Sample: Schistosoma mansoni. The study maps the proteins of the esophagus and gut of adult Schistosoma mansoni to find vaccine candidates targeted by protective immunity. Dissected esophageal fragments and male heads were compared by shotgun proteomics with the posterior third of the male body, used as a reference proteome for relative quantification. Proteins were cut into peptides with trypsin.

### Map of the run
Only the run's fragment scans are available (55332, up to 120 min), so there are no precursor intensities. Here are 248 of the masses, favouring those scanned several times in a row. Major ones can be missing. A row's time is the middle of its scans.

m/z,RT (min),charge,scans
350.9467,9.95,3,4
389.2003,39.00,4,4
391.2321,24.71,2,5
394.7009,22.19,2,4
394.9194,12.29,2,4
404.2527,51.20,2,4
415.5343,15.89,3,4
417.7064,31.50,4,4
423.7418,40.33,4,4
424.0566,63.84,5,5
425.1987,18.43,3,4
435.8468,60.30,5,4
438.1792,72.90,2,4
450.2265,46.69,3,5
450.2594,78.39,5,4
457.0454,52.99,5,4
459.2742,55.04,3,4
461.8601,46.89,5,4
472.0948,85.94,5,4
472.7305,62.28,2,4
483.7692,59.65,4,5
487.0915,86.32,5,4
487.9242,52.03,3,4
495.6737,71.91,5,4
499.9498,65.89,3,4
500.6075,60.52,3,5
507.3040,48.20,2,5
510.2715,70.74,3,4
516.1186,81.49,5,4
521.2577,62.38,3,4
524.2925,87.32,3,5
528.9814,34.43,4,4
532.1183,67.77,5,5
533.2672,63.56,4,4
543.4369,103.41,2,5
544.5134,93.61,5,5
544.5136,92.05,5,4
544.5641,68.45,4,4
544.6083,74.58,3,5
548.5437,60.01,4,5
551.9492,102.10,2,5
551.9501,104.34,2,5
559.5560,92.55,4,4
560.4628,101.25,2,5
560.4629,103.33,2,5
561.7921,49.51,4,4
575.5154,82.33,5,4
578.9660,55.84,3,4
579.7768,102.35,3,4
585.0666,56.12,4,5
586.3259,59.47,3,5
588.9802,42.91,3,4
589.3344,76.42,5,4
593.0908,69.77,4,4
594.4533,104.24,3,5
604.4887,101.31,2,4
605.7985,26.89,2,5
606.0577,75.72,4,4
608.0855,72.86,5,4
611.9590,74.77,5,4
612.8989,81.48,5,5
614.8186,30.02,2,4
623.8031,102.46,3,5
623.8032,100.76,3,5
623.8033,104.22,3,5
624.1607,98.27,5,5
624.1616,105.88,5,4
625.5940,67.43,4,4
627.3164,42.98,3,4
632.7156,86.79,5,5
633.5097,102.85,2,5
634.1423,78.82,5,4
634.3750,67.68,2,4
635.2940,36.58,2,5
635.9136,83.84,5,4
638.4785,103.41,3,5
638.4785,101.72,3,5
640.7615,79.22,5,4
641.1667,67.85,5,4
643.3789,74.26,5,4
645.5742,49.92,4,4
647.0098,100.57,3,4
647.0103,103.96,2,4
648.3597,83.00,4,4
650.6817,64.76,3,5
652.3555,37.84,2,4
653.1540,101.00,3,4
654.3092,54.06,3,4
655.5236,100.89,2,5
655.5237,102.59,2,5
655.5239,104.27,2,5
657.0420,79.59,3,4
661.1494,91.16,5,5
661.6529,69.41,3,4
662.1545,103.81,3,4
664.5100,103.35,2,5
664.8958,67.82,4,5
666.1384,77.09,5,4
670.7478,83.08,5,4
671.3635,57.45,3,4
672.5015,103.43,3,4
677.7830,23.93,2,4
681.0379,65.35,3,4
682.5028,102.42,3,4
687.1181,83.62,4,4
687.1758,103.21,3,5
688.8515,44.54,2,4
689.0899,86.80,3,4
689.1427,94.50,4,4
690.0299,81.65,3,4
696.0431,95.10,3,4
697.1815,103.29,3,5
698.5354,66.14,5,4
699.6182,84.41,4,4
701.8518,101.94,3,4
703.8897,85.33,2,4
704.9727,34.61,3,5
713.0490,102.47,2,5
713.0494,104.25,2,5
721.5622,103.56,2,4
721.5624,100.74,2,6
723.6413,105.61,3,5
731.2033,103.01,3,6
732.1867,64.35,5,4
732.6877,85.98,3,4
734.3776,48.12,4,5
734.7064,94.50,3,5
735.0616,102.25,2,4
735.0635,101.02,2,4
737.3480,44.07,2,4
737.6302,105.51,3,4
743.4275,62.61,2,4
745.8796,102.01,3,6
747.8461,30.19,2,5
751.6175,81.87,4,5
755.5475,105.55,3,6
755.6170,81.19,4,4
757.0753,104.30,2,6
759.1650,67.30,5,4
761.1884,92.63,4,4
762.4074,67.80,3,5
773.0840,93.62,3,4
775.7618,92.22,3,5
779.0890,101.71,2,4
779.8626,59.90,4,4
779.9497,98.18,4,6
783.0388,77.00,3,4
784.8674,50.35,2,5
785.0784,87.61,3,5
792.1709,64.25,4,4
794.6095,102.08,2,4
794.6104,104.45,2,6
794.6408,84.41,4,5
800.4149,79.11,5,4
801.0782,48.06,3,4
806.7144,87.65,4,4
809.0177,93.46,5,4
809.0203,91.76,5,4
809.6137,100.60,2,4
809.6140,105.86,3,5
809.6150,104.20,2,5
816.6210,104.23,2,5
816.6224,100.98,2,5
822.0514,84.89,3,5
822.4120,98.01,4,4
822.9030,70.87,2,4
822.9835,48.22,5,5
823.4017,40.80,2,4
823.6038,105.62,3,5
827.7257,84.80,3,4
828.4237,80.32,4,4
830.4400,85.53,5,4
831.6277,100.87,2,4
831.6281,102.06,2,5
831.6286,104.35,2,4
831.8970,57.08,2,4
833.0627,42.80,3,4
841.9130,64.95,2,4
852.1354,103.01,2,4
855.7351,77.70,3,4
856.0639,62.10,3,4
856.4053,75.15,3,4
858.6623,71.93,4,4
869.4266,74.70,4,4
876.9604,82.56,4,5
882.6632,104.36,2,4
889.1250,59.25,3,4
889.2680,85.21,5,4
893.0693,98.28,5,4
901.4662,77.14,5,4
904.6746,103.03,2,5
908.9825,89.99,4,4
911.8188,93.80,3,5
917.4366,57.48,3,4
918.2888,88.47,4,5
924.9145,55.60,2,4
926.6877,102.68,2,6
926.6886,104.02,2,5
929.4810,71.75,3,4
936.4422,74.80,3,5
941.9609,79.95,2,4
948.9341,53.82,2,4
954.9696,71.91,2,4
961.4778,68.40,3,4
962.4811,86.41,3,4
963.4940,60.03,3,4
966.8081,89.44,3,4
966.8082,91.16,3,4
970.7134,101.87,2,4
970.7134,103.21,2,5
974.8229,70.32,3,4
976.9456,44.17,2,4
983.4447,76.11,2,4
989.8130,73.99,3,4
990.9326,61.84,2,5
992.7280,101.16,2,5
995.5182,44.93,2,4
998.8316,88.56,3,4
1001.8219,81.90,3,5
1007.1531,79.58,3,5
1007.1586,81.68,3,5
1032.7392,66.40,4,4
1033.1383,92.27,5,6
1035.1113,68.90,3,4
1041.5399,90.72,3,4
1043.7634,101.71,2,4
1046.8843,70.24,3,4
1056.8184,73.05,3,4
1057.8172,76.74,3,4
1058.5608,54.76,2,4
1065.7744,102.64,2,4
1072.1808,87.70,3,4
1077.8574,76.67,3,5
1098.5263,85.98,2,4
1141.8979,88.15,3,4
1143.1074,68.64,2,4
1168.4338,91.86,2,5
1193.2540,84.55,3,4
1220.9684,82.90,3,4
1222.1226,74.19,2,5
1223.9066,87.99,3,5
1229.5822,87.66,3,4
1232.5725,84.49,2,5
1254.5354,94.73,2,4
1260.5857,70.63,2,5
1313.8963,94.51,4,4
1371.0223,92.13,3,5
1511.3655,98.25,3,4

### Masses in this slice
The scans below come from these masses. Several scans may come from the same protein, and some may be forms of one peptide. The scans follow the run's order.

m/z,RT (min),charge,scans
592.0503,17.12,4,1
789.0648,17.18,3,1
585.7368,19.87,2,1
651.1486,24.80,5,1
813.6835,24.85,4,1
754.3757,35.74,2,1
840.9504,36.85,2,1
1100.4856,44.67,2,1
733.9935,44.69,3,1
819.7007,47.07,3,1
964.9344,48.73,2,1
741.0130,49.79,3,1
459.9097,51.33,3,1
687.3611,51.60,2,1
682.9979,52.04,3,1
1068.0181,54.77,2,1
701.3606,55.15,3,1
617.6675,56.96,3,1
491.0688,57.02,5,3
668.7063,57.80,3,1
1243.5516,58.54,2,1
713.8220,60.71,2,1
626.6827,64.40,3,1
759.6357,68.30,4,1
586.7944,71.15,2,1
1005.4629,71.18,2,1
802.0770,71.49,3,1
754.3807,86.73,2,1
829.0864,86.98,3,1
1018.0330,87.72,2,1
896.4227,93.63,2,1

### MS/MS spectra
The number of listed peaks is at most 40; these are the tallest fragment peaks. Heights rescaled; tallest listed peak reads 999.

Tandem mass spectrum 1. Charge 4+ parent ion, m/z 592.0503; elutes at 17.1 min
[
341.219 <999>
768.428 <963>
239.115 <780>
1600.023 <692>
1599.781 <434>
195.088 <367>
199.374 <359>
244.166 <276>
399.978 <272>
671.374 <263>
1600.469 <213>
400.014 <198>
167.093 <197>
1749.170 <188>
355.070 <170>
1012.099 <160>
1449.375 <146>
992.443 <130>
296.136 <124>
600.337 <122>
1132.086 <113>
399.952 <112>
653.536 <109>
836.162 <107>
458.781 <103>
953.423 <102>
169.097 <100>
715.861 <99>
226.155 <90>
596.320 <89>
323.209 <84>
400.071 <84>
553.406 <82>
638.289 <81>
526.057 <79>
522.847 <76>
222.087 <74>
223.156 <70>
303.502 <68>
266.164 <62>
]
What it could be:
1. THGATSTSTHGATSTAKPAASTPPK (prob. 0.90)
Protein: MEG-14 (M1GUG5)
Fragment matches: y3 341.219, y8 768.428, b2 239.115, internal HG 195.088, y2 244.166, y7 671.374, internal HG-CO 167.093, b3 296.136, y6 600.337, internal PA 169.097, y2-H2O 226.155, y3-H2O 323.209, b7-H2O 638.289

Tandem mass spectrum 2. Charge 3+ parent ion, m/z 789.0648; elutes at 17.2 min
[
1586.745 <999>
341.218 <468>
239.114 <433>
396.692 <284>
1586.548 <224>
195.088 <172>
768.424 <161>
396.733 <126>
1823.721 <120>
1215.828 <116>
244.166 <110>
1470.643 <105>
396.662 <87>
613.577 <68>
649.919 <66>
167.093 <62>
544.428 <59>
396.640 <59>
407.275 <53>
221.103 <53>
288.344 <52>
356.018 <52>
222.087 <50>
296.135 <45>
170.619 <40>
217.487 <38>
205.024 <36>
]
Same neutral mass as scan 1, at another charge and at about the same time. Recurring here: that scan's b2, b3, y2, y3 and y8.
What it could be:
1. THGATSTSTHGATSTAKPAASTPPK (prob. 0.60)
2. other (prob. 0.40)
Protein: MEG-14 (M1GUG5), if the peptide is right
Fragment matches: y3 341.218, b2 239.114, y8 768.424, y2 244.166, b2-H2O 221.103, b3 296.135

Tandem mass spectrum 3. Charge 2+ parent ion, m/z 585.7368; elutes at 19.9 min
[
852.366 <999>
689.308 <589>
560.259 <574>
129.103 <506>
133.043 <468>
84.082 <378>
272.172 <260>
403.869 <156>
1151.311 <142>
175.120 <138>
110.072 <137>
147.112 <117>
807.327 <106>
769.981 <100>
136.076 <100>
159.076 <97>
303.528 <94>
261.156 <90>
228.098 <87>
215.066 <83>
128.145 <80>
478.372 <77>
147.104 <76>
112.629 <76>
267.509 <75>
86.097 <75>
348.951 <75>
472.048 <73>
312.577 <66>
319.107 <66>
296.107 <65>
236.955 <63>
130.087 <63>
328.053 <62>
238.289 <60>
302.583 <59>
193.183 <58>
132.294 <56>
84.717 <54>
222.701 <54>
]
What it could be:
1. TGC(cam)YEC(cam)QPR (prob. 0.99)
Protein: Ubiquitin-activating enzyme E1b, putative (G4LY81)
Fragment matches: y6 852.366, y5 689.308, y4 560.259, imm(C(cam)) 133.043, y2 272.172, y1 175.120, imm(Y) 136.076, b2 159.076, b3 319.107

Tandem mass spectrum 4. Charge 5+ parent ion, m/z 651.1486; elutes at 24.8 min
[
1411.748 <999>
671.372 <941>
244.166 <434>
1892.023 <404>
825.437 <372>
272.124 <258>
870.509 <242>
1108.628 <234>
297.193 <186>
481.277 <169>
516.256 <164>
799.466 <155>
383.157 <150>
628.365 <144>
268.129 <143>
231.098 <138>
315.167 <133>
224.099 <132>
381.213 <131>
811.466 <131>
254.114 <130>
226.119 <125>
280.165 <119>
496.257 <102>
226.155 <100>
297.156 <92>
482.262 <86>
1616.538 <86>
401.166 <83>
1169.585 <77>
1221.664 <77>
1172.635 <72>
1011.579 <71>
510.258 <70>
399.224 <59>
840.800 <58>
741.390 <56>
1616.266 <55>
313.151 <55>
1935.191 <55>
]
What it could be:
1. AAATSTTEPTVTTKPSPAKPAASNTAKPAASTPK (prob. 0.60)
2. other (prob. 0.40)
Protein: MEG-14 (M1GUG5), if the peptide is right
Fragment matches: y15 1411.748, y7 671.372, y2 244.166, y20 1892.023, y9 870.509, internal PAK 297.193, internal PSPAK 481.277, y8 799.466, internal PTVTTK 628.365, internal TE 231.098, b4 315.167, y2-H2O 226.155, b4-H2O 297.156, y12 1172.635, internal PTVT 399.224

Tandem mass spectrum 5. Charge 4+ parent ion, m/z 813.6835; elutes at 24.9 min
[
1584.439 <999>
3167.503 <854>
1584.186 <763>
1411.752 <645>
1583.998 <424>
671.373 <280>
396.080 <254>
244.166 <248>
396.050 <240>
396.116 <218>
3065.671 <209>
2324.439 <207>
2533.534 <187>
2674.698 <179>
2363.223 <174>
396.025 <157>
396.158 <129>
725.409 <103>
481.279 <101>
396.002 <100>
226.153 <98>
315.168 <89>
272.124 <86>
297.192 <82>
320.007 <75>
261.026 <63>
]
What it could be:
1. AAATSTTEPTVTTKPSPAKPAASNTAKPAASTPK (prob. 0.60)
2. other (prob. 0.40)
Protein: MEG-14 (M1GUG5), if the peptide is right
Fragment matches: y15 1411.752, y7 671.373, y2 244.166, y2-H2O 226.153, b4 315.168

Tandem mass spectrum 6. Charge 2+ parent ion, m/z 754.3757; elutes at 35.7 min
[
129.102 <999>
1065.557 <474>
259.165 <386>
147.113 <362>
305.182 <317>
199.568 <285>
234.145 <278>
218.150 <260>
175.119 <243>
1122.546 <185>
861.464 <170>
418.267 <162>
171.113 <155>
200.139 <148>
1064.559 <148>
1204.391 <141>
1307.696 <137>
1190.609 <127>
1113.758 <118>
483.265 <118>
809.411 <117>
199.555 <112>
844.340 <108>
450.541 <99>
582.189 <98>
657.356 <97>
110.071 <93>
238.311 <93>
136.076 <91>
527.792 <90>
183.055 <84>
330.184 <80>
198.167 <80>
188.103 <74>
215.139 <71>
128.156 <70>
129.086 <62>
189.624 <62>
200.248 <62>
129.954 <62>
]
What it could be:
1. IGNTGGM(ox)TDNILASK (prob. 0.99)
Protein: ATP citrate synthase (A0A5K4FAY3)
Fragment matches: y1-H2O 129.102, y1 147.113, y3 305.182, y2 234.145, y11 1122.546, y8 861.464, y4 418.267, b2 171.113

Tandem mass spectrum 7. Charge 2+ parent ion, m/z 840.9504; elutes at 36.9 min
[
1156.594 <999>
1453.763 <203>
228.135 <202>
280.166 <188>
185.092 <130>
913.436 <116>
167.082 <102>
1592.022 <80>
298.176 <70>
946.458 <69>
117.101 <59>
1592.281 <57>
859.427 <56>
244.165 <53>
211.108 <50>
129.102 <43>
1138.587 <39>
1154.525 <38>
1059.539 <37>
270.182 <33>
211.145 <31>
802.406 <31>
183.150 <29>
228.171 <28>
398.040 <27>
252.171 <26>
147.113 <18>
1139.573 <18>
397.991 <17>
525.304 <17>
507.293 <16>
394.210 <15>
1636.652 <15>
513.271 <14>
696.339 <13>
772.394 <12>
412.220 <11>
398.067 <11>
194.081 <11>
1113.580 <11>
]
What it could be:
1. VQPSIPLSSQNSAQPK (prob. 0.99)
Protein: Sugar nucleotide epimerase related (A0A3Q0KQB7)
Fragment matches: y11 1156.594, y14 1453.763, b2 228.135, internal PSI-H2O 280.166, internal PS 185.092, internal PS-H2O 167.082, internal PSI 298.176, y9 946.458, y8 859.427, y2 244.165, b2-NH3 211.108, y1-H2O 129.102, y11-H2O 1138.587, y10 1059.539, internal IP 211.145, internal IP-CO 183.150, y1 147.113, y11-NH3 1139.573, b5 525.304, b5-H2O 507.293, b4-H2O 394.210, y5-NH3 513.271, y7 772.394, b4 412.220

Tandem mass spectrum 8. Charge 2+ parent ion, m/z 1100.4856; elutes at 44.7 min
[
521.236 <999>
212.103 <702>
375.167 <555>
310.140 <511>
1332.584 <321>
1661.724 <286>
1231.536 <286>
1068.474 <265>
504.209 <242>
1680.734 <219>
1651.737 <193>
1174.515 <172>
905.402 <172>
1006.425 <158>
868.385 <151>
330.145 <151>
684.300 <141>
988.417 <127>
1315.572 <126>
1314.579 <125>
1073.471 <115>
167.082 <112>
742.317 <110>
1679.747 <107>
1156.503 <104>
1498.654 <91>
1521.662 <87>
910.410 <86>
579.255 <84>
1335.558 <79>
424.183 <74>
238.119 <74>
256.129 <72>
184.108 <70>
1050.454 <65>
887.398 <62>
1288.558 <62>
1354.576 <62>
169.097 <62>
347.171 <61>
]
What it could be:
1. ASPAPNETHYYTPSYPNYQ (prob. 0.99)
Protein: Sugar nucleotide epimerase related (A0A3Q0KQB7)
Fragment matches: y4 521.236, internal PN 212.103, internal YPN 375.167, y2 310.140, b12 1332.584, b15-H2O 1661.724, b11 1231.536, b10 1068.474, y4-NH3 504.209, a15 1651.737, y7 868.385, y5 684.300, b12-H2O iso1 1315.572, b12-H2O 1314.579, internal PNETHY 742.317, b15 1679.747, b14-H2O 1498.654, internal PNETH 579.255, y3 424.183, b3-H2O 238.119, b3 256.129, internal PN-CO 184.108, b9-H2O 887.398, internal PA 169.097

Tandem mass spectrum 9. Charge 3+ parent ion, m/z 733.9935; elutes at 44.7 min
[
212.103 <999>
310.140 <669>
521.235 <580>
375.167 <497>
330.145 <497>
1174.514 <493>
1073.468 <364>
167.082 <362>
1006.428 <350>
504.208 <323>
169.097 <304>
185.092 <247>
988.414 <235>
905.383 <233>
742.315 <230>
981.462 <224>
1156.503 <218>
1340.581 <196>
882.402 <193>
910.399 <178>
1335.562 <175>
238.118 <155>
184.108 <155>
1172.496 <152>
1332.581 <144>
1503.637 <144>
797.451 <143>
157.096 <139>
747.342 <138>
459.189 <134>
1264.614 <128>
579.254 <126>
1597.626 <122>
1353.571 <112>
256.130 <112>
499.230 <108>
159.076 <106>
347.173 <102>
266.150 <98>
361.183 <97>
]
The same neutral mass as scan 8, at another charge and at about the same time. Shared peaks include scan 8's b3, b12, y2 and y4.
What it could be:
1. ASPAPNETHYYTPSYPNYQ (prob. 0.90)
Protein: Sugar nucleotide epimerase related (A0A3Q0KQB7)
Fragment matches: y2 310.140, y4 521.235, internal YPN 375.167, y4-NH3 504.208, internal PNETHY 742.315, b3-H2O 238.118, b12 1332.581, internal PNETH 579.254, b3 256.130, b2 159.076, internal PAP 266.150

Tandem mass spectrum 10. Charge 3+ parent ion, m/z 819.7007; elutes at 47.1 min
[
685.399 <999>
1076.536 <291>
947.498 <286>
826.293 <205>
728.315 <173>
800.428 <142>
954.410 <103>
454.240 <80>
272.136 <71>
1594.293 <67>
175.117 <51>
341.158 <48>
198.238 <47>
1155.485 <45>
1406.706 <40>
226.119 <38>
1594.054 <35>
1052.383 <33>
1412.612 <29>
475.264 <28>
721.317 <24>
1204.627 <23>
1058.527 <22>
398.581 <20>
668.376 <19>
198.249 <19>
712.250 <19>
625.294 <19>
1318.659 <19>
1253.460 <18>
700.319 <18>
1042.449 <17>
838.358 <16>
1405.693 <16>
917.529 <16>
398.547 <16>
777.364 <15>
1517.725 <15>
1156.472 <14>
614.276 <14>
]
What it could be:
1. RDS(ph)IC(cam)NPESNKEFDPLSNVR (prob. 0.99)
Protein: Sugar nucleotide epimerase related (A0A3Q0KQB7)
Fragment matches: y6 685.399, y9 1076.536, y8 947.498, b6 826.293, b6-H3PO4 728.315, y7 800.428, b8-H3PO4 954.410, b4-H3PO4 454.240, b2 272.136, y1 175.117, b3-H3PO4 341.158, b10-H3PO4 1155.485, b8 1052.383, b12-H3PO4 1412.612, y4 475.264, y10 1204.627, y9-H2O 1058.527, y6-NH3 668.376, b5 712.250, y11 1318.659, b10 1253.460, y12 1405.693, y13-NH3 1517.725, b5-H3PO4 614.276

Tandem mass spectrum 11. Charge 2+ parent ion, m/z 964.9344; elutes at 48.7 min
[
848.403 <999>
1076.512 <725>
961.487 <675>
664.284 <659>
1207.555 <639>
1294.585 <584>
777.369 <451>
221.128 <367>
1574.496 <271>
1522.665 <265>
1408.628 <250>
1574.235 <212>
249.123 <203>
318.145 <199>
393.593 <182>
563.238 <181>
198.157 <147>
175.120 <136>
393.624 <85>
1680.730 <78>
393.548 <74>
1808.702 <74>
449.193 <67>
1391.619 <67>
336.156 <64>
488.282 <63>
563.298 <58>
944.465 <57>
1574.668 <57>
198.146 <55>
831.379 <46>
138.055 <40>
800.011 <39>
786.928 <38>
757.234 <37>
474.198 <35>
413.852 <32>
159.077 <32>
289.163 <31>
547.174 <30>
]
What it could be:
1. TFSANNSMDIALTNC(cam)NR (prob. 0.99)
Protein: Sugar nucleotide epimerase related (A0A3Q0KQB7)
Fragment matches: y7 848.403, y9 1076.512, y8 961.487, y5 664.284, y10 1207.555, y11 1294.585, y6 777.369, a2 221.128, y13 1522.665, y12 1408.628, b2 249.123, b3-H2O 318.145, y4 563.238, y1 175.120, y15 1680.730, y3 449.193, y12-NH3 1391.619, b3 336.156, y8-NH3 944.465, y7-NH3 831.379, internal SA 159.077, y2 289.163

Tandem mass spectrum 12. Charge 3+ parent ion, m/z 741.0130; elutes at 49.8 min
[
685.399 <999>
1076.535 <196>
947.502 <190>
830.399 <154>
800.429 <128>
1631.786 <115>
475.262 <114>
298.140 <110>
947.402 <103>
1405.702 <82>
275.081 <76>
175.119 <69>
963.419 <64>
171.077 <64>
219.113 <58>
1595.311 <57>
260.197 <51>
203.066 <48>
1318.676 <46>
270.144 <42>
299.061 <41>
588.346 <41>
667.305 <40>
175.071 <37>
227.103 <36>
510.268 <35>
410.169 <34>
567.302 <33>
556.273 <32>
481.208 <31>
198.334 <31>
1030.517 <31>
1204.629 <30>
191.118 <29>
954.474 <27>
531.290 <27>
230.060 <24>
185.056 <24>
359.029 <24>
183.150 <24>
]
Compared with scan 10, this peptide measures about 236.06 Da lighter. The peaks in common include scan 10's y4, y6, y7, y8, y9, y10, y11 and y12.
What it could be:
1. DSIC(cam)NPESNKEFDPLSNVR (prob. 0.99)
Protein: Sugar nucleotide epimerase related (A0A3Q0KQB7)
Fragment matches: y6 685.399, y9 1076.535, y8 947.502, y7 800.429, y14 1631.786, y4 475.262, b3-H2O 298.140, y12 1405.702, internal C(cam)N 275.081, y1 175.119, b2 203.066, y11 1318.676, y5 588.346, a2 175.071, internal PE 227.103, internal PESNK 556.273, y10 1204.629, b2-H2O 185.056

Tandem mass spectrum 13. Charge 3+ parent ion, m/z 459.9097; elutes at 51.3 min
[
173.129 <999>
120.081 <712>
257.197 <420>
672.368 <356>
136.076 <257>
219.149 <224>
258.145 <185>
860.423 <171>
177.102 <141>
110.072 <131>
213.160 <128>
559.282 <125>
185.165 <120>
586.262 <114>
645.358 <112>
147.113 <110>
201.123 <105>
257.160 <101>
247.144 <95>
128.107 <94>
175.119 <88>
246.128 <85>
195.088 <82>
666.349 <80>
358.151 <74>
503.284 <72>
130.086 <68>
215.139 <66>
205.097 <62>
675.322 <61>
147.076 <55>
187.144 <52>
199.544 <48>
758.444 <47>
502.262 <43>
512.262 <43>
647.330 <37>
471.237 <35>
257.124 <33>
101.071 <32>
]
What it could be:
1. SIGFIGHYLDQK (prob. 0.99)
Protein: ATP citrate synthase (A0A5K4FAY3)
Fragment matches: a2 173.129, imm(F) 120.081, imm(Y) 136.076, b3 258.145, y7 860.423, internal GF-CO 177.102, imm(H) 110.072, y1 147.113, b2 201.123, y2-H2O 257.160, internal GH 195.088, y5 666.349, internal GHY 358.151, y4 503.284, y1-NH3 130.086, internal GF 205.097, internal IGHY 471.237, imm(Q) 101.071

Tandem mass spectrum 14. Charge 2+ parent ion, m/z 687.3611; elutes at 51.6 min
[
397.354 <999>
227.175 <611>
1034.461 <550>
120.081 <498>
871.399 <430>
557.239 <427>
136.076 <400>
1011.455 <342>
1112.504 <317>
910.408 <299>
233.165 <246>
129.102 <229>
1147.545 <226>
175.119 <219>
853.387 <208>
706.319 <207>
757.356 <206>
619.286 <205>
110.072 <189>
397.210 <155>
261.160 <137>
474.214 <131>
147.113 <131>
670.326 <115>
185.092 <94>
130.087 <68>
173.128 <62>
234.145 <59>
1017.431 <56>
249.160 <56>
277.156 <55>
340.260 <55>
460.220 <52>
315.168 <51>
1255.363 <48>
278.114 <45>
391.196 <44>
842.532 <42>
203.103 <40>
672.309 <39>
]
What it could be:
1. LLIYNSIC(cam)YSK (prob. 0.99)
Protein: ATP citrate synthase (A0A5K4FAY3)
Fragment matches: b2 227.175, y8 1034.461, y7 871.399, y4 557.239, imm(Y) 136.076, y1-H2O 129.102, y9 1147.545, y7-H2O 853.387, y6 757.356, y3 397.210, y1 147.113, y5 670.326, y1-NH3 130.087, y2 234.145, y8-NH3 1017.431, internal IY-CO 249.160, internal IY 277.156, b3 340.260, internal NSI 315.168, internal YN 278.114
Likely also present: IFTTGFSPMSER/2 at m/z 686.83, with y1 175.119, b2 261.160, y3 391.196, y5 619.286, y6 706.319, y8 910.408, y9 1011.455, y10 1112.504

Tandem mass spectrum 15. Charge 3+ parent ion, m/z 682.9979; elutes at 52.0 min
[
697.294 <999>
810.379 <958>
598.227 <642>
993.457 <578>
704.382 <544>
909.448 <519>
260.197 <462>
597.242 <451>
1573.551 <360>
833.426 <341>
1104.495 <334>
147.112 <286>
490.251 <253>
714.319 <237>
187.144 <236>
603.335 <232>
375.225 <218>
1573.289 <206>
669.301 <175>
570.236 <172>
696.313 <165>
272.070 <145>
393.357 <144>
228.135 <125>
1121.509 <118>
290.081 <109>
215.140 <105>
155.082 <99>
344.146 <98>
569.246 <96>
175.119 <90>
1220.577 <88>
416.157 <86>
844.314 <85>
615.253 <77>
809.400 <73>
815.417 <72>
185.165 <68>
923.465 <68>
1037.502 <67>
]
What it could be:
1. QADYHVLVQC(cam)ETLDDLK (prob. 0.99)
Protein: V-type proton ATPase subunit (A0A3Q0KI67)
Fragment matches: b6-NH3 697.294, b7-NH3 810.379, b5-NH3 598.227, y8 993.457, y6 704.382, b8-NH3 909.448, y2 260.197, b5-H2O 597.242, y7 833.426, y9-NH3 1104.495, y1 147.112, y4 490.251, b6 714.319, internal TL-CO 187.144, y5 603.335, y3 375.225, b6-H2O 696.313, internal C(cam)E-H2O 272.070, internal VQ 228.135, y9 1121.509, internal C(cam)E 290.081, internal TL 215.140, internal LDD 344.146, y10 1220.577, internal DYH 416.157, b5 615.253, b7-H2O 809.400, y7-H2O 815.417, b9-NH3 1037.502

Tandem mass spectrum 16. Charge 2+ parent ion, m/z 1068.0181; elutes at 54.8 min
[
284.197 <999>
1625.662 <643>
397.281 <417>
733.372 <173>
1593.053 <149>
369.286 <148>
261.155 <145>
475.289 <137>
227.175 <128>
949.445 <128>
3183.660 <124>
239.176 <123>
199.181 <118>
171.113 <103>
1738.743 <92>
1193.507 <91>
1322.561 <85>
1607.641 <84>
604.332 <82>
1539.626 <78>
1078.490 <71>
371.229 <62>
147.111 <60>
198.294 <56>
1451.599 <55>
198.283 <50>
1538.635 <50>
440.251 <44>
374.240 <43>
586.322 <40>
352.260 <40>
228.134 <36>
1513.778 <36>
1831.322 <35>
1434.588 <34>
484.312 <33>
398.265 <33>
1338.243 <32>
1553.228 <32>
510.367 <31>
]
What it could be:
1. GIILISSEEDETDEETLNK (prob. 0.99)
Protein: Ubiquitin-activating enzyme E1b, putative (G4LY81)
Fragment matches: b3 284.197, y14 1625.662, b4 397.281, y6 733.372, a4 369.286, y2 261.155, y4 475.289, internal II 227.175, y8 949.445, internal II-CO 199.181, b2 171.113, y15 1738.743, y10 1193.507, y11 1322.561, y14-H2O 1607.641, y5 604.332, y13 iso1 1539.626, y9 1078.490, y1 147.111, y12 1451.599, y13 1538.635, y3 374.240, y5-H2O 586.322, internal LN 228.134, y12-NH3 1434.588, b5 510.367

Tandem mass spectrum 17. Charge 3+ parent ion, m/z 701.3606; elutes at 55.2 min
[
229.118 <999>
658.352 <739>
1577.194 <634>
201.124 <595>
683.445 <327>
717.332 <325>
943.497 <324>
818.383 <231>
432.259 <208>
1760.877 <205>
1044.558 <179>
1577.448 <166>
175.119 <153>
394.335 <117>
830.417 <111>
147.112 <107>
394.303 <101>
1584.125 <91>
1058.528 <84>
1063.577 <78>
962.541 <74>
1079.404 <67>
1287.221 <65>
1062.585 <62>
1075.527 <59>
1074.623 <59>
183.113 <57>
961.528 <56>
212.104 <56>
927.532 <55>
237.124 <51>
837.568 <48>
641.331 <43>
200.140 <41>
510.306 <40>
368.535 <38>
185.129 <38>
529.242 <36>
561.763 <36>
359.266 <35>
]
What it could be:
1. VEIPANRYDLLC(cam)PEGLSR (prob. 0.90)
Protein: Phenylalanine--tRNA ligase beta subunit (A0A3Q0KJB0)
Fragment matches: b2 229.118, y6 658.352, a2 201.124, internal PANRYD 717.332, b8 943.497, y7 818.383, y4 432.259, y15 1760.877, y9 1044.558, y1 175.119, b9 1058.528, y6-NH3 641.331

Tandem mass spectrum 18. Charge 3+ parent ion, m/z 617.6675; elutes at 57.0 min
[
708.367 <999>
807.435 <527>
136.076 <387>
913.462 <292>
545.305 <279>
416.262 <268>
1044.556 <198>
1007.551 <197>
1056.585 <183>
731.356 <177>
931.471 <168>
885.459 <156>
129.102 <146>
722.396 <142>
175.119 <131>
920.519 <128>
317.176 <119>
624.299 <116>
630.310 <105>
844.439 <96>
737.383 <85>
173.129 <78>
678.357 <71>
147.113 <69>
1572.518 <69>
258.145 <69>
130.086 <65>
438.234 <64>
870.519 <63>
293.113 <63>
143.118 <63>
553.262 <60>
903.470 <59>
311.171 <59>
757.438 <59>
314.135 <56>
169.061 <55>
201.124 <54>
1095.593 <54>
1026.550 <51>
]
What it could be:
1. KLESGDTLSLVYELQR (prob. 0.99)
Protein: Sugar nucleotide epimerase related (A0A3Q0KQB7)
Fragment matches: y5 708.367, y6 807.435, imm(Y) 136.076, b9-H2O 913.462, y4 545.305, y3 416.262, b10 1044.556, y8 1007.551, b7 731.356, b9 931.471, y1 175.119, y7 920.519, b6 630.310, b8 844.439, internal LS-CO 173.129, b5++ 258.145, internal YE 293.113, internal LS 201.124, b10-H2O 1026.550

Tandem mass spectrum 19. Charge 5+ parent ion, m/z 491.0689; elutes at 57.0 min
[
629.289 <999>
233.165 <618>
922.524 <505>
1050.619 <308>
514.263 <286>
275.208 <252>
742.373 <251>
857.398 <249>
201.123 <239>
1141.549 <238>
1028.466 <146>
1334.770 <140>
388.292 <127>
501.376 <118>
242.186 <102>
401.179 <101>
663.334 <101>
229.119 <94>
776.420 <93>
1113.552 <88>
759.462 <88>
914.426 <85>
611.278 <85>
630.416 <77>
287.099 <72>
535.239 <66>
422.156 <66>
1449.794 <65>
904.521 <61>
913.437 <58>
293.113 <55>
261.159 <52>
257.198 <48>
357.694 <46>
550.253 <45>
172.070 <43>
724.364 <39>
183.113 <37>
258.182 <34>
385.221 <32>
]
What it could be:
1. ITTDGSGNYMIDDVLIKNLIKK (prob. 0.60)
2. other (prob. 0.40)
Protein: VWFA domain-containing protein (A0A5K4F679), if the peptide is right
Fragment matches: y2 275.208, y3 388.292, y4 501.376, y2-H2O 257.198, y2-NH3 258.182

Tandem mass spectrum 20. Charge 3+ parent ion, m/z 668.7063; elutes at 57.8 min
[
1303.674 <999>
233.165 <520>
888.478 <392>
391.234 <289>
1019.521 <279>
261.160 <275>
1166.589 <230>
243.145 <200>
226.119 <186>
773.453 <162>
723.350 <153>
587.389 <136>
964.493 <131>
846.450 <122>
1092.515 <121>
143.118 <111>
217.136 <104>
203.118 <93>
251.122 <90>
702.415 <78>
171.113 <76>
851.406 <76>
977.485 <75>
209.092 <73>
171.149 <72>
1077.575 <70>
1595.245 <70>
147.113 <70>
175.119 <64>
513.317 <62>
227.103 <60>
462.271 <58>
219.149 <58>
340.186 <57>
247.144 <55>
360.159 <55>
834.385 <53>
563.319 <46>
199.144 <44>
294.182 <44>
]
What it could be:
1. IFVVNKPEILQC(cam)TAPFK (prob. 0.99)
Protein: Sugar nucleotide epimerase related (A0A3Q0KQB7)
Fragment matches: y11 1303.674, a2 233.165, y3 391.234, b2 261.160, internal NK 243.145, y6 723.350, y8 964.493, y7 851.406, internal PE-H2O 209.092, internal VV-CO 171.149, y9 1077.575, y1 147.113, internal PE 227.103, y4 462.271, internal FV-CO 219.149, internal PEI 340.186, internal FV 247.144, y7-NH3 834.385, y5 563.319, internal VV 199.144, y2 294.182

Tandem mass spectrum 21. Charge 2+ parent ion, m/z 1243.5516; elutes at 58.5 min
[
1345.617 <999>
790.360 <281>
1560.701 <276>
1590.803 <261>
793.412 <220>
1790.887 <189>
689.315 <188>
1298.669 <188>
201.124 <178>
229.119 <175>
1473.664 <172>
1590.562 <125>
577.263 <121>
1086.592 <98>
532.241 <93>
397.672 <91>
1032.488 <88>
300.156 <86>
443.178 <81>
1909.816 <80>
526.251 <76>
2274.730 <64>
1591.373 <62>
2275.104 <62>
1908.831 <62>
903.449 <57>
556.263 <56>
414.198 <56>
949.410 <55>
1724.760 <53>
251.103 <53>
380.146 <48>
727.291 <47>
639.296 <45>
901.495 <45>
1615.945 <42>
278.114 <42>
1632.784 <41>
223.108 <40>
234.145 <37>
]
What it could be:
1. DLANYGEYSGAPSEELTYEYSK (prob. 0.99)
Protein: ATP citrate synthase (A0A5K4FAY3)
Fragment matches: y11 1345.617, y6 790.360, y14 1560.701, y5 689.315, a2 201.124, b2 229.119, y13 1473.664, b5 577.263, y8 1032.488, b3 300.156, internal PSEE 443.178, y17 1909.816, y4 526.251, y7 903.449, internal PSEEL 556.263, b4 414.198, internal YS 251.103, internal EYS 380.146, internal NY 278.114, internal YS-CO 223.108, y2 234.145

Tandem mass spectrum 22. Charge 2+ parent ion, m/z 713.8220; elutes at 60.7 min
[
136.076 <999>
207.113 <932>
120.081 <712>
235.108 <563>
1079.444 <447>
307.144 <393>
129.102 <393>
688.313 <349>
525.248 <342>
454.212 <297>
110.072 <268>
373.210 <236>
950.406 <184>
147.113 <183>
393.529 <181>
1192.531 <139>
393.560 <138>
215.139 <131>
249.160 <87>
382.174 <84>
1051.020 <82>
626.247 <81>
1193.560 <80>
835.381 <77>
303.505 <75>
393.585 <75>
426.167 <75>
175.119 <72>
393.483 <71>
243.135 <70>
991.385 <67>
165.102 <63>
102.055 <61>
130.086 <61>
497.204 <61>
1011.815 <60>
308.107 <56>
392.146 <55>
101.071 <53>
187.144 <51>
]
What it could be:
1. AYIEDFYAFC(cam)K (prob. 0.99)
Protein: V-type proton ATPase subunit (A0A3Q0KI67)
Fragment matches: imm(Y) 136.076, a2 207.113, imm(F) 120.081, b2 235.108, y8 1079.444, y2 307.144, y1-H2O 129.102, y5 688.313, y4 525.248, y3 454.212, y7 950.406, y1 147.113, y9 1192.531, internal IE-CO 215.139, internal FYA 382.174, y6 835.381, internal DFY 426.167, internal IE 243.135, imm(E) 102.055, y1-NH3 130.086, internal DFYA 497.204, internal FC(cam) 308.107, internal EDF 392.146

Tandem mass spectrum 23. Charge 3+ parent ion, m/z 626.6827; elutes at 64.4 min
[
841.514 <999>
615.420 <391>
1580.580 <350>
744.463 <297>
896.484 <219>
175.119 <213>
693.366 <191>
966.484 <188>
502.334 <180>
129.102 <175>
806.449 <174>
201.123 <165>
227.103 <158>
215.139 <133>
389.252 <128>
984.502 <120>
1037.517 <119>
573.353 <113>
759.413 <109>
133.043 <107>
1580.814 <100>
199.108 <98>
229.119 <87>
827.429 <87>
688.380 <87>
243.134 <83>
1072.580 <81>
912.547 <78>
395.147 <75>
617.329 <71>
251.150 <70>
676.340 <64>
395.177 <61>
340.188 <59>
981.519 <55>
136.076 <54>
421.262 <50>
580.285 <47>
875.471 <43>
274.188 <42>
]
What it could be:
1. NSQLHLLC(cam)APELLTLR (prob. 0.99)
Protein: Ubiquitin-activating enzyme E1b, putative (G4LY81)
Fragment matches: y7 841.514, y5 615.420, y6 744.463, y1 175.119, b6 693.366, b8 966.484, y4 502.334, b7 806.449, internal PE 227.103, internal LT 215.139, y3 389.252, b9 1037.517, imm(C(cam)) 133.043, internal PE-CO 199.108, y9 1072.580, y8 912.547, internal LH 251.150, b6-NH3 676.340, internal PEL 340.188, y7++ 421.262, b5 580.285
Likely also present: ELLDRLEDHADWLVR/3 at m/z 627.33, with b2 243.134, y2 274.188, y4 573.353, y5 688.380, y6 759.413, b8 984.502

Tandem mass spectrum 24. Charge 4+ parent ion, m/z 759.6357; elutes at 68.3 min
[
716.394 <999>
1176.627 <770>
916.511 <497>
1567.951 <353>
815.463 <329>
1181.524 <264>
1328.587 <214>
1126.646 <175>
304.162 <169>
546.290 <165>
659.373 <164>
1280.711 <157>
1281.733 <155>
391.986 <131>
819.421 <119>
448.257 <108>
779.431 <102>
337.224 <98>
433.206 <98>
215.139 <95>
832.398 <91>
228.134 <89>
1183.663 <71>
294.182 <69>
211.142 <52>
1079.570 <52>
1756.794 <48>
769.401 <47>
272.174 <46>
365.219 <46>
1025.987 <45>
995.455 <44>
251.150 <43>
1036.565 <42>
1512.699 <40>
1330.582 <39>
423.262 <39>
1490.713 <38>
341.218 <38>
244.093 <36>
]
What it could be:
1. LHLHDTDYGEFLANEPGPLTVGIIEER (prob. 0.99)
Protein: V-type proton ATPase subunit (A0A3Q0KI67)
Fragment matches: y6 716.394, y8 916.511, y7 815.463, b10 1181.524, b11 1328.587, y10 1126.646, y2 304.162, y4 546.290, y5 659.373, y12 1280.711, y3 433.206, internal LT 215.139, b7 832.398, y11 1183.663, internal PL 211.142, internal PGPL 365.219, b8 995.455, b2 251.150, b13 1512.699, internal NE 244.093

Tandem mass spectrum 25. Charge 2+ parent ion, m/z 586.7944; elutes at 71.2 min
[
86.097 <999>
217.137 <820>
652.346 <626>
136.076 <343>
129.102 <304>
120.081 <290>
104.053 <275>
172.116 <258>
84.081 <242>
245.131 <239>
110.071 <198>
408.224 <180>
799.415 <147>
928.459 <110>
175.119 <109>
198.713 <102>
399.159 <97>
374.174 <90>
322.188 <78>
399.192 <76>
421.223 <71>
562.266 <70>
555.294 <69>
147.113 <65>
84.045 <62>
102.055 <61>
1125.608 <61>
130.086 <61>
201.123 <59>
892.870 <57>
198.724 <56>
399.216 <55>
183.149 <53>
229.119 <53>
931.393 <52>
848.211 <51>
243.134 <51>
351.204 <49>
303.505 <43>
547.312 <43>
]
What it could be:
1. MLEFPFGFGK (prob. 0.99)
Protein: ATP citrate synthase (A0A5K4FAY3)
Fragment matches: imm(L/I) 86.097, a2 217.137, y6 652.346, y1-H2O 129.102, imm(F) 120.081, imm(M) 104.053, imm(K-NH3) 84.081, b2 245.131, y4 408.224, y7 799.415, y8 928.459, b3 374.174, y5 555.294, y1 147.113, imm(E-H2O) 84.045, imm(E) 102.055, y1-NH3 130.086, internal LE 243.134, y3 351.204

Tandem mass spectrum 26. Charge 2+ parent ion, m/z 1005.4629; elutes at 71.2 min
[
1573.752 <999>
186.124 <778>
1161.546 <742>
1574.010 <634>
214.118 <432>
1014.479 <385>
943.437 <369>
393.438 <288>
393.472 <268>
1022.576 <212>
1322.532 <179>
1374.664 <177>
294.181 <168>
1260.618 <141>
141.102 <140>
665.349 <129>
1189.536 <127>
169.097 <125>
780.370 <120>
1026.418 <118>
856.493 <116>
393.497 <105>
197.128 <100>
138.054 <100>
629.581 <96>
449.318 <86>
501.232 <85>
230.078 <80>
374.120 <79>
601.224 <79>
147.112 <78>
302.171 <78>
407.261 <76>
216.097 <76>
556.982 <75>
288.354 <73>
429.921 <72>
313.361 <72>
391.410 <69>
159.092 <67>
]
What it could be:
1. NVGDYSNVFAYDEEIFK (prob. 0.99)
Protein: Rab-gap/tbc-related (G4VII0)
Fragment matches: a2 186.124, y9 1161.546, b2 214.118, y8 1014.479, y7 943.437, y11 1374.664, y2 294.181, y10 1260.618, y5 665.349, y6 780.370, internal DEE 374.120, y1 147.112, y3 407.261

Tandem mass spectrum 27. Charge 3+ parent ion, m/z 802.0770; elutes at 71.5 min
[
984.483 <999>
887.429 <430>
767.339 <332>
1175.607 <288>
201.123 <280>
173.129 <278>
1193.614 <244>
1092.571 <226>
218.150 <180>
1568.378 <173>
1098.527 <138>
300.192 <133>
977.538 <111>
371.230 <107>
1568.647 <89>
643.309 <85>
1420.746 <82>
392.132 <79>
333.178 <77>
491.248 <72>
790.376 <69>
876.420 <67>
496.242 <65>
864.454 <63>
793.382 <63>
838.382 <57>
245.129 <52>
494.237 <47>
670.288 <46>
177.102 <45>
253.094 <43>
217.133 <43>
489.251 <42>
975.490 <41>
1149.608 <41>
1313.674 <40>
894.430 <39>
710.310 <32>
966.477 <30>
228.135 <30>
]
What it could be:
1. SLVAIGAHDLDTLNPPFFYDAK (prob. 0.99)
Protein: Phenylalanine--tRNA ligase beta subunit (A0A3Q0KJB0)
Fragment matches: y8 984.483, y7 887.429, internal PPFFYD 767.339, b12-H2O 1175.607, b2 201.123, a2 173.129, b12 1193.614, b11 1092.571, y2 218.150, y9 1098.527, b3 300.192, b10 977.538, b4 371.230, y5 643.309, b14 1420.746, y3 333.178, y6 790.376, y4 496.242, b9 864.454, internal PF 245.129, internal PFFYD 670.288, internal HD 253.094, internal PF-CO 217.133, internal PPFF 489.251, y8-H2O 966.477, internal LN 228.135

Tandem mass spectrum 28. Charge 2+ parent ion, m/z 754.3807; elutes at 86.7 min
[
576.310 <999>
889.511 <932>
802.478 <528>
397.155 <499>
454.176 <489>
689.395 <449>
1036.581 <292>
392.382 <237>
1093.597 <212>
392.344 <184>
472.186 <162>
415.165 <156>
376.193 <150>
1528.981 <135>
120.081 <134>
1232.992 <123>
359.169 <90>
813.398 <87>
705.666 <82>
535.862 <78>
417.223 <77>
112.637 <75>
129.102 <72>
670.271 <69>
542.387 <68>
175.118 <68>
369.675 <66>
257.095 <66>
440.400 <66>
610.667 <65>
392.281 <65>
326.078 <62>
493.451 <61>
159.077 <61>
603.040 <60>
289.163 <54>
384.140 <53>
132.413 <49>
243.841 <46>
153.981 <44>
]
What it could be:
1. C(pyrocam)LGTGFSLISLSGGR (prob. 0.75)
2. other (prob. 0.25)
Protein: Vacuolar-sorting protein SNF8 (G4LYR8), if the peptide is right
Fragment matches: y6 576.310, y9 889.511, y8 802.478, b4-H2O 397.155, b5-H2O 454.176, y7 689.395, y10 1036.581, y11 1093.597, b5 472.186, b4 415.165, y4 376.193, imm(F) 120.081, y4-NH3 359.169, y1 175.118, b2 257.095, internal GT 159.077, y3 289.163

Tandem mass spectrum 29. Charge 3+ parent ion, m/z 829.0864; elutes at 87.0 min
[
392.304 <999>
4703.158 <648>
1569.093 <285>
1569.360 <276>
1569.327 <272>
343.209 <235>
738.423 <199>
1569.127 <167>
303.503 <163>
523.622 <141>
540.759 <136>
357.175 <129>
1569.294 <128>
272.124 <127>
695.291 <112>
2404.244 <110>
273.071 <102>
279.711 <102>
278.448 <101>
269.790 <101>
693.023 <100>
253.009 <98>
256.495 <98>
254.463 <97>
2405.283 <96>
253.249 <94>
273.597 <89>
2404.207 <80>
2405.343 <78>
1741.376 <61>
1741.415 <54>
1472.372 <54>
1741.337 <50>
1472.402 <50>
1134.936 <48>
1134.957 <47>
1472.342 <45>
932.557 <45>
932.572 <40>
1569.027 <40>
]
What it could be:
1. GVDLDQLLDMNLDQIAQLM(ox)PAR (prob. 0.35)
2. GVDLDQLLDM(ox)NLDQIAQLMPAR (prob. 0.25)
3. other (prob. 0.40)
Same sequence; the site is what is uncertain.
Protein: 40S ribosomal protein S15 (G4VJN9), if the peptide is right
Fragment matches under the best match: y3 343.209, y7-CH4SO 738.423, b3 272.124

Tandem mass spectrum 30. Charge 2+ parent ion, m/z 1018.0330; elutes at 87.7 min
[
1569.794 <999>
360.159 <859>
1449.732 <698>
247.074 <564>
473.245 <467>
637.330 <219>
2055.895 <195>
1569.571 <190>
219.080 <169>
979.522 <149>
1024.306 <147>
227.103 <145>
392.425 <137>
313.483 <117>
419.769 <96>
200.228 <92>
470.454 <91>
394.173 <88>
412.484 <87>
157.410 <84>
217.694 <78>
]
What it could be:
1. DMIILPEMIGSVVGVYNGK (prob. 0.90)
Protein: 40S ribosomal protein S15 (G4VJN9)
Fragment matches: b3 360.159, y14 1449.732, b2 247.074, b4 473.245, y6 637.330, a2 219.080, y10 979.522, internal PE 227.103

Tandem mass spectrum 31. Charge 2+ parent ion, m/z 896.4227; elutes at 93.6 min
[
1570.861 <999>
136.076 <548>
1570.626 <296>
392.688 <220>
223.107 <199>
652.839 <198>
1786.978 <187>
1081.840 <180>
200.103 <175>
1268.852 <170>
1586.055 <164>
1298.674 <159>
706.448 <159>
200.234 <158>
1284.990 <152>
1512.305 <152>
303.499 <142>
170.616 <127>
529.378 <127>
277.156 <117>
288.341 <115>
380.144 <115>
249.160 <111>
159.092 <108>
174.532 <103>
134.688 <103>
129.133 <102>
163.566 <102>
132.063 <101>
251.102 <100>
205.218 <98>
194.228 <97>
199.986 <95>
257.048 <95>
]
What it could be: unidentified

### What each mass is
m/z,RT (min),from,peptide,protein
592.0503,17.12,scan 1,THGATSTSTHGATSTAKPAASTPPK,MEG-14 (M1GUG5)
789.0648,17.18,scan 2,THGATSTSTHGATSTAKPAASTPPK (uncertain),"MEG-14 (M1GUG5), if the peptide is right"
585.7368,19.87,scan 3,TGC(cam)YEC(cam)QPR,"Ubiquitin-activating enzyme E1b, putative (G4LY81)"
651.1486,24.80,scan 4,AAATSTTEPTVTTKPSPAKPAASNTAKPAASTPK (uncertain),"MEG-14 (M1GUG5), if the peptide is right"
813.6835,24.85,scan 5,AAATSTTEPTVTTKPSPAKPAASNTAKPAASTPK (uncertain),"MEG-14 (M1GUG5), if the peptide is right"
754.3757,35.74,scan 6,IGNTGGM(ox)TDNILASK,ATP citrate synthase (A0A5K4FAY3)
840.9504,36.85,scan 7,VQPSIPLSSQNSAQPK,Sugar nucleotide epimerase related (A0A3Q0KQB7)
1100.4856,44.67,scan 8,ASPAPNETHYYTPSYPNYQ,Sugar nucleotide epimerase related (A0A3Q0KQB7)
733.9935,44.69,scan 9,ASPAPNETHYYTPSYPNYQ,Sugar nucleotide epimerase related (A0A3Q0KQB7)
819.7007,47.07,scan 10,RDS(ph)IC(cam)NPESNKEFDPLSNVR,Sugar nucleotide epimerase related (A0A3Q0KQB7)
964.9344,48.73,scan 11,TFSANNSMDIALTNC(cam)NR,Sugar nucleotide epimerase related (A0A3Q0KQB7)
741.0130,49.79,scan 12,DSIC(cam)NPESNKEFDPLSNVR,Sugar nucleotide epimerase related (A0A3Q0KQB7)
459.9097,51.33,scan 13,SIGFIGHYLDQK,ATP citrate synthase (A0A5K4FAY3)
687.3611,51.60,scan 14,LLIYNSIC(cam)YSK,ATP citrate synthase (A0A5K4FAY3)
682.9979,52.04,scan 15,QADYHVLVQC(cam)ETLDDLK,V-type proton ATPase subunit (A0A3Q0KI67)
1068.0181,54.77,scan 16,GIILISSEEDETDEETLNK,"Ubiquitin-activating enzyme E1b, putative (G4LY81)"
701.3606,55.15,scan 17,VEIPANRYDLLC(cam)PEGLSR,Phenylalanine--tRNA ligase beta subunit (A0A3Q0KJB0)
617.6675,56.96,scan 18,KLESGDTLSLVYELQR,Sugar nucleotide epimerase related (A0A3Q0KQB7)
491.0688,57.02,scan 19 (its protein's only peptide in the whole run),ITTDGSGNYMIDDVLIKNLIKK (uncertain),"VWFA domain-containing protein (A0A5K4F679), if the peptide is right (rests on one peptide)"
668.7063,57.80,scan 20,IFVVNKPEILQC(cam)TAPFK,Sugar nucleotide epimerase related (A0A3Q0KQB7)
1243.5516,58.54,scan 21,DLANYGEYSGAPSEELTYEYSK,ATP citrate synthase (A0A5K4FAY3)
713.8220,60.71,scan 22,AYIEDFYAFC(cam)K,V-type proton ATPase subunit (A0A3Q0KI67)
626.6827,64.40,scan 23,NSQLHLLC(cam)APELLTLR,"Ubiquitin-activating enzyme E1b, putative (G4LY81)"
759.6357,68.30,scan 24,LHLHDTDYGEFLANEPGPLTVGIIEER,V-type proton ATPase subunit (A0A3Q0KI67)
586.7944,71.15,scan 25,MLEFPFGFGK,ATP citrate synthase (A0A5K4FAY3)
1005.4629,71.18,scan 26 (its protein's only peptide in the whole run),NVGDYSNVFAYDEEIFK,Rab-gap/tbc-related (G4VII0) (rests on one peptide)
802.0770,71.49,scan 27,SLVAIGAHDLDTLNPPFFYDAK,Phenylalanine--tRNA ligase beta subunit (A0A3Q0KJB0)
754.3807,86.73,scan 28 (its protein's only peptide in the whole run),C(pyrocam)LGTGFSLISLSGGR (uncertain),"Vacuolar-sorting protein SNF8 (G4LYR8), if the peptide is right (rests on one peptide)"
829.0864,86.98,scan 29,GVDLDQLLDMNLDQIAQLM(ox)PAR (only a guess),"40S ribosomal protein S15 (G4VJN9), if the peptide is right"
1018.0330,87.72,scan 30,DMIILPEMIGSVVGVYNGK,40S ribosomal protein S15 (G4VJN9)
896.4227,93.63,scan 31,unassigned,-

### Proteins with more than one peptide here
- Scans 3, 16 and 23: 3 peptides of Ubiquitin-activating enzyme E1b, putative (G4LY81). These scans cover residues 164-172, 506-521 and 545-563 of its 759 residues.
- Scans 6, 13, 14, 21 and 25: 5 peptides of ATP citrate synthase (A0A5K4FAY3). These scans cover residues 13-23, 283-292, 359-380, 732-746 and 1178-1189 of its 1211 residues.
- Scans 7, 8, 9, 10, 11, 12, 18 and 20: 7 peptides of Sugar nucleotide epimerase related (A0A3Q0KQB7). These scans cover residues 84-100, 109-124, 139-155, 162-181, 310-325 and 494-512 of its 512 residues.
- Scans 15, 22 and 24: 3 peptides of V-type proton ATPase subunit (A0A3Q0KI67). These scans cover residues 33-76 and 191-201 of its 354 residues.
- Scans 17 and 27: 2 peptides of Phenylalanine--tRNA ligase beta subunit (A0A3Q0KJB0). These scans cover residues 65-82 and 154-175 of its 612 residues.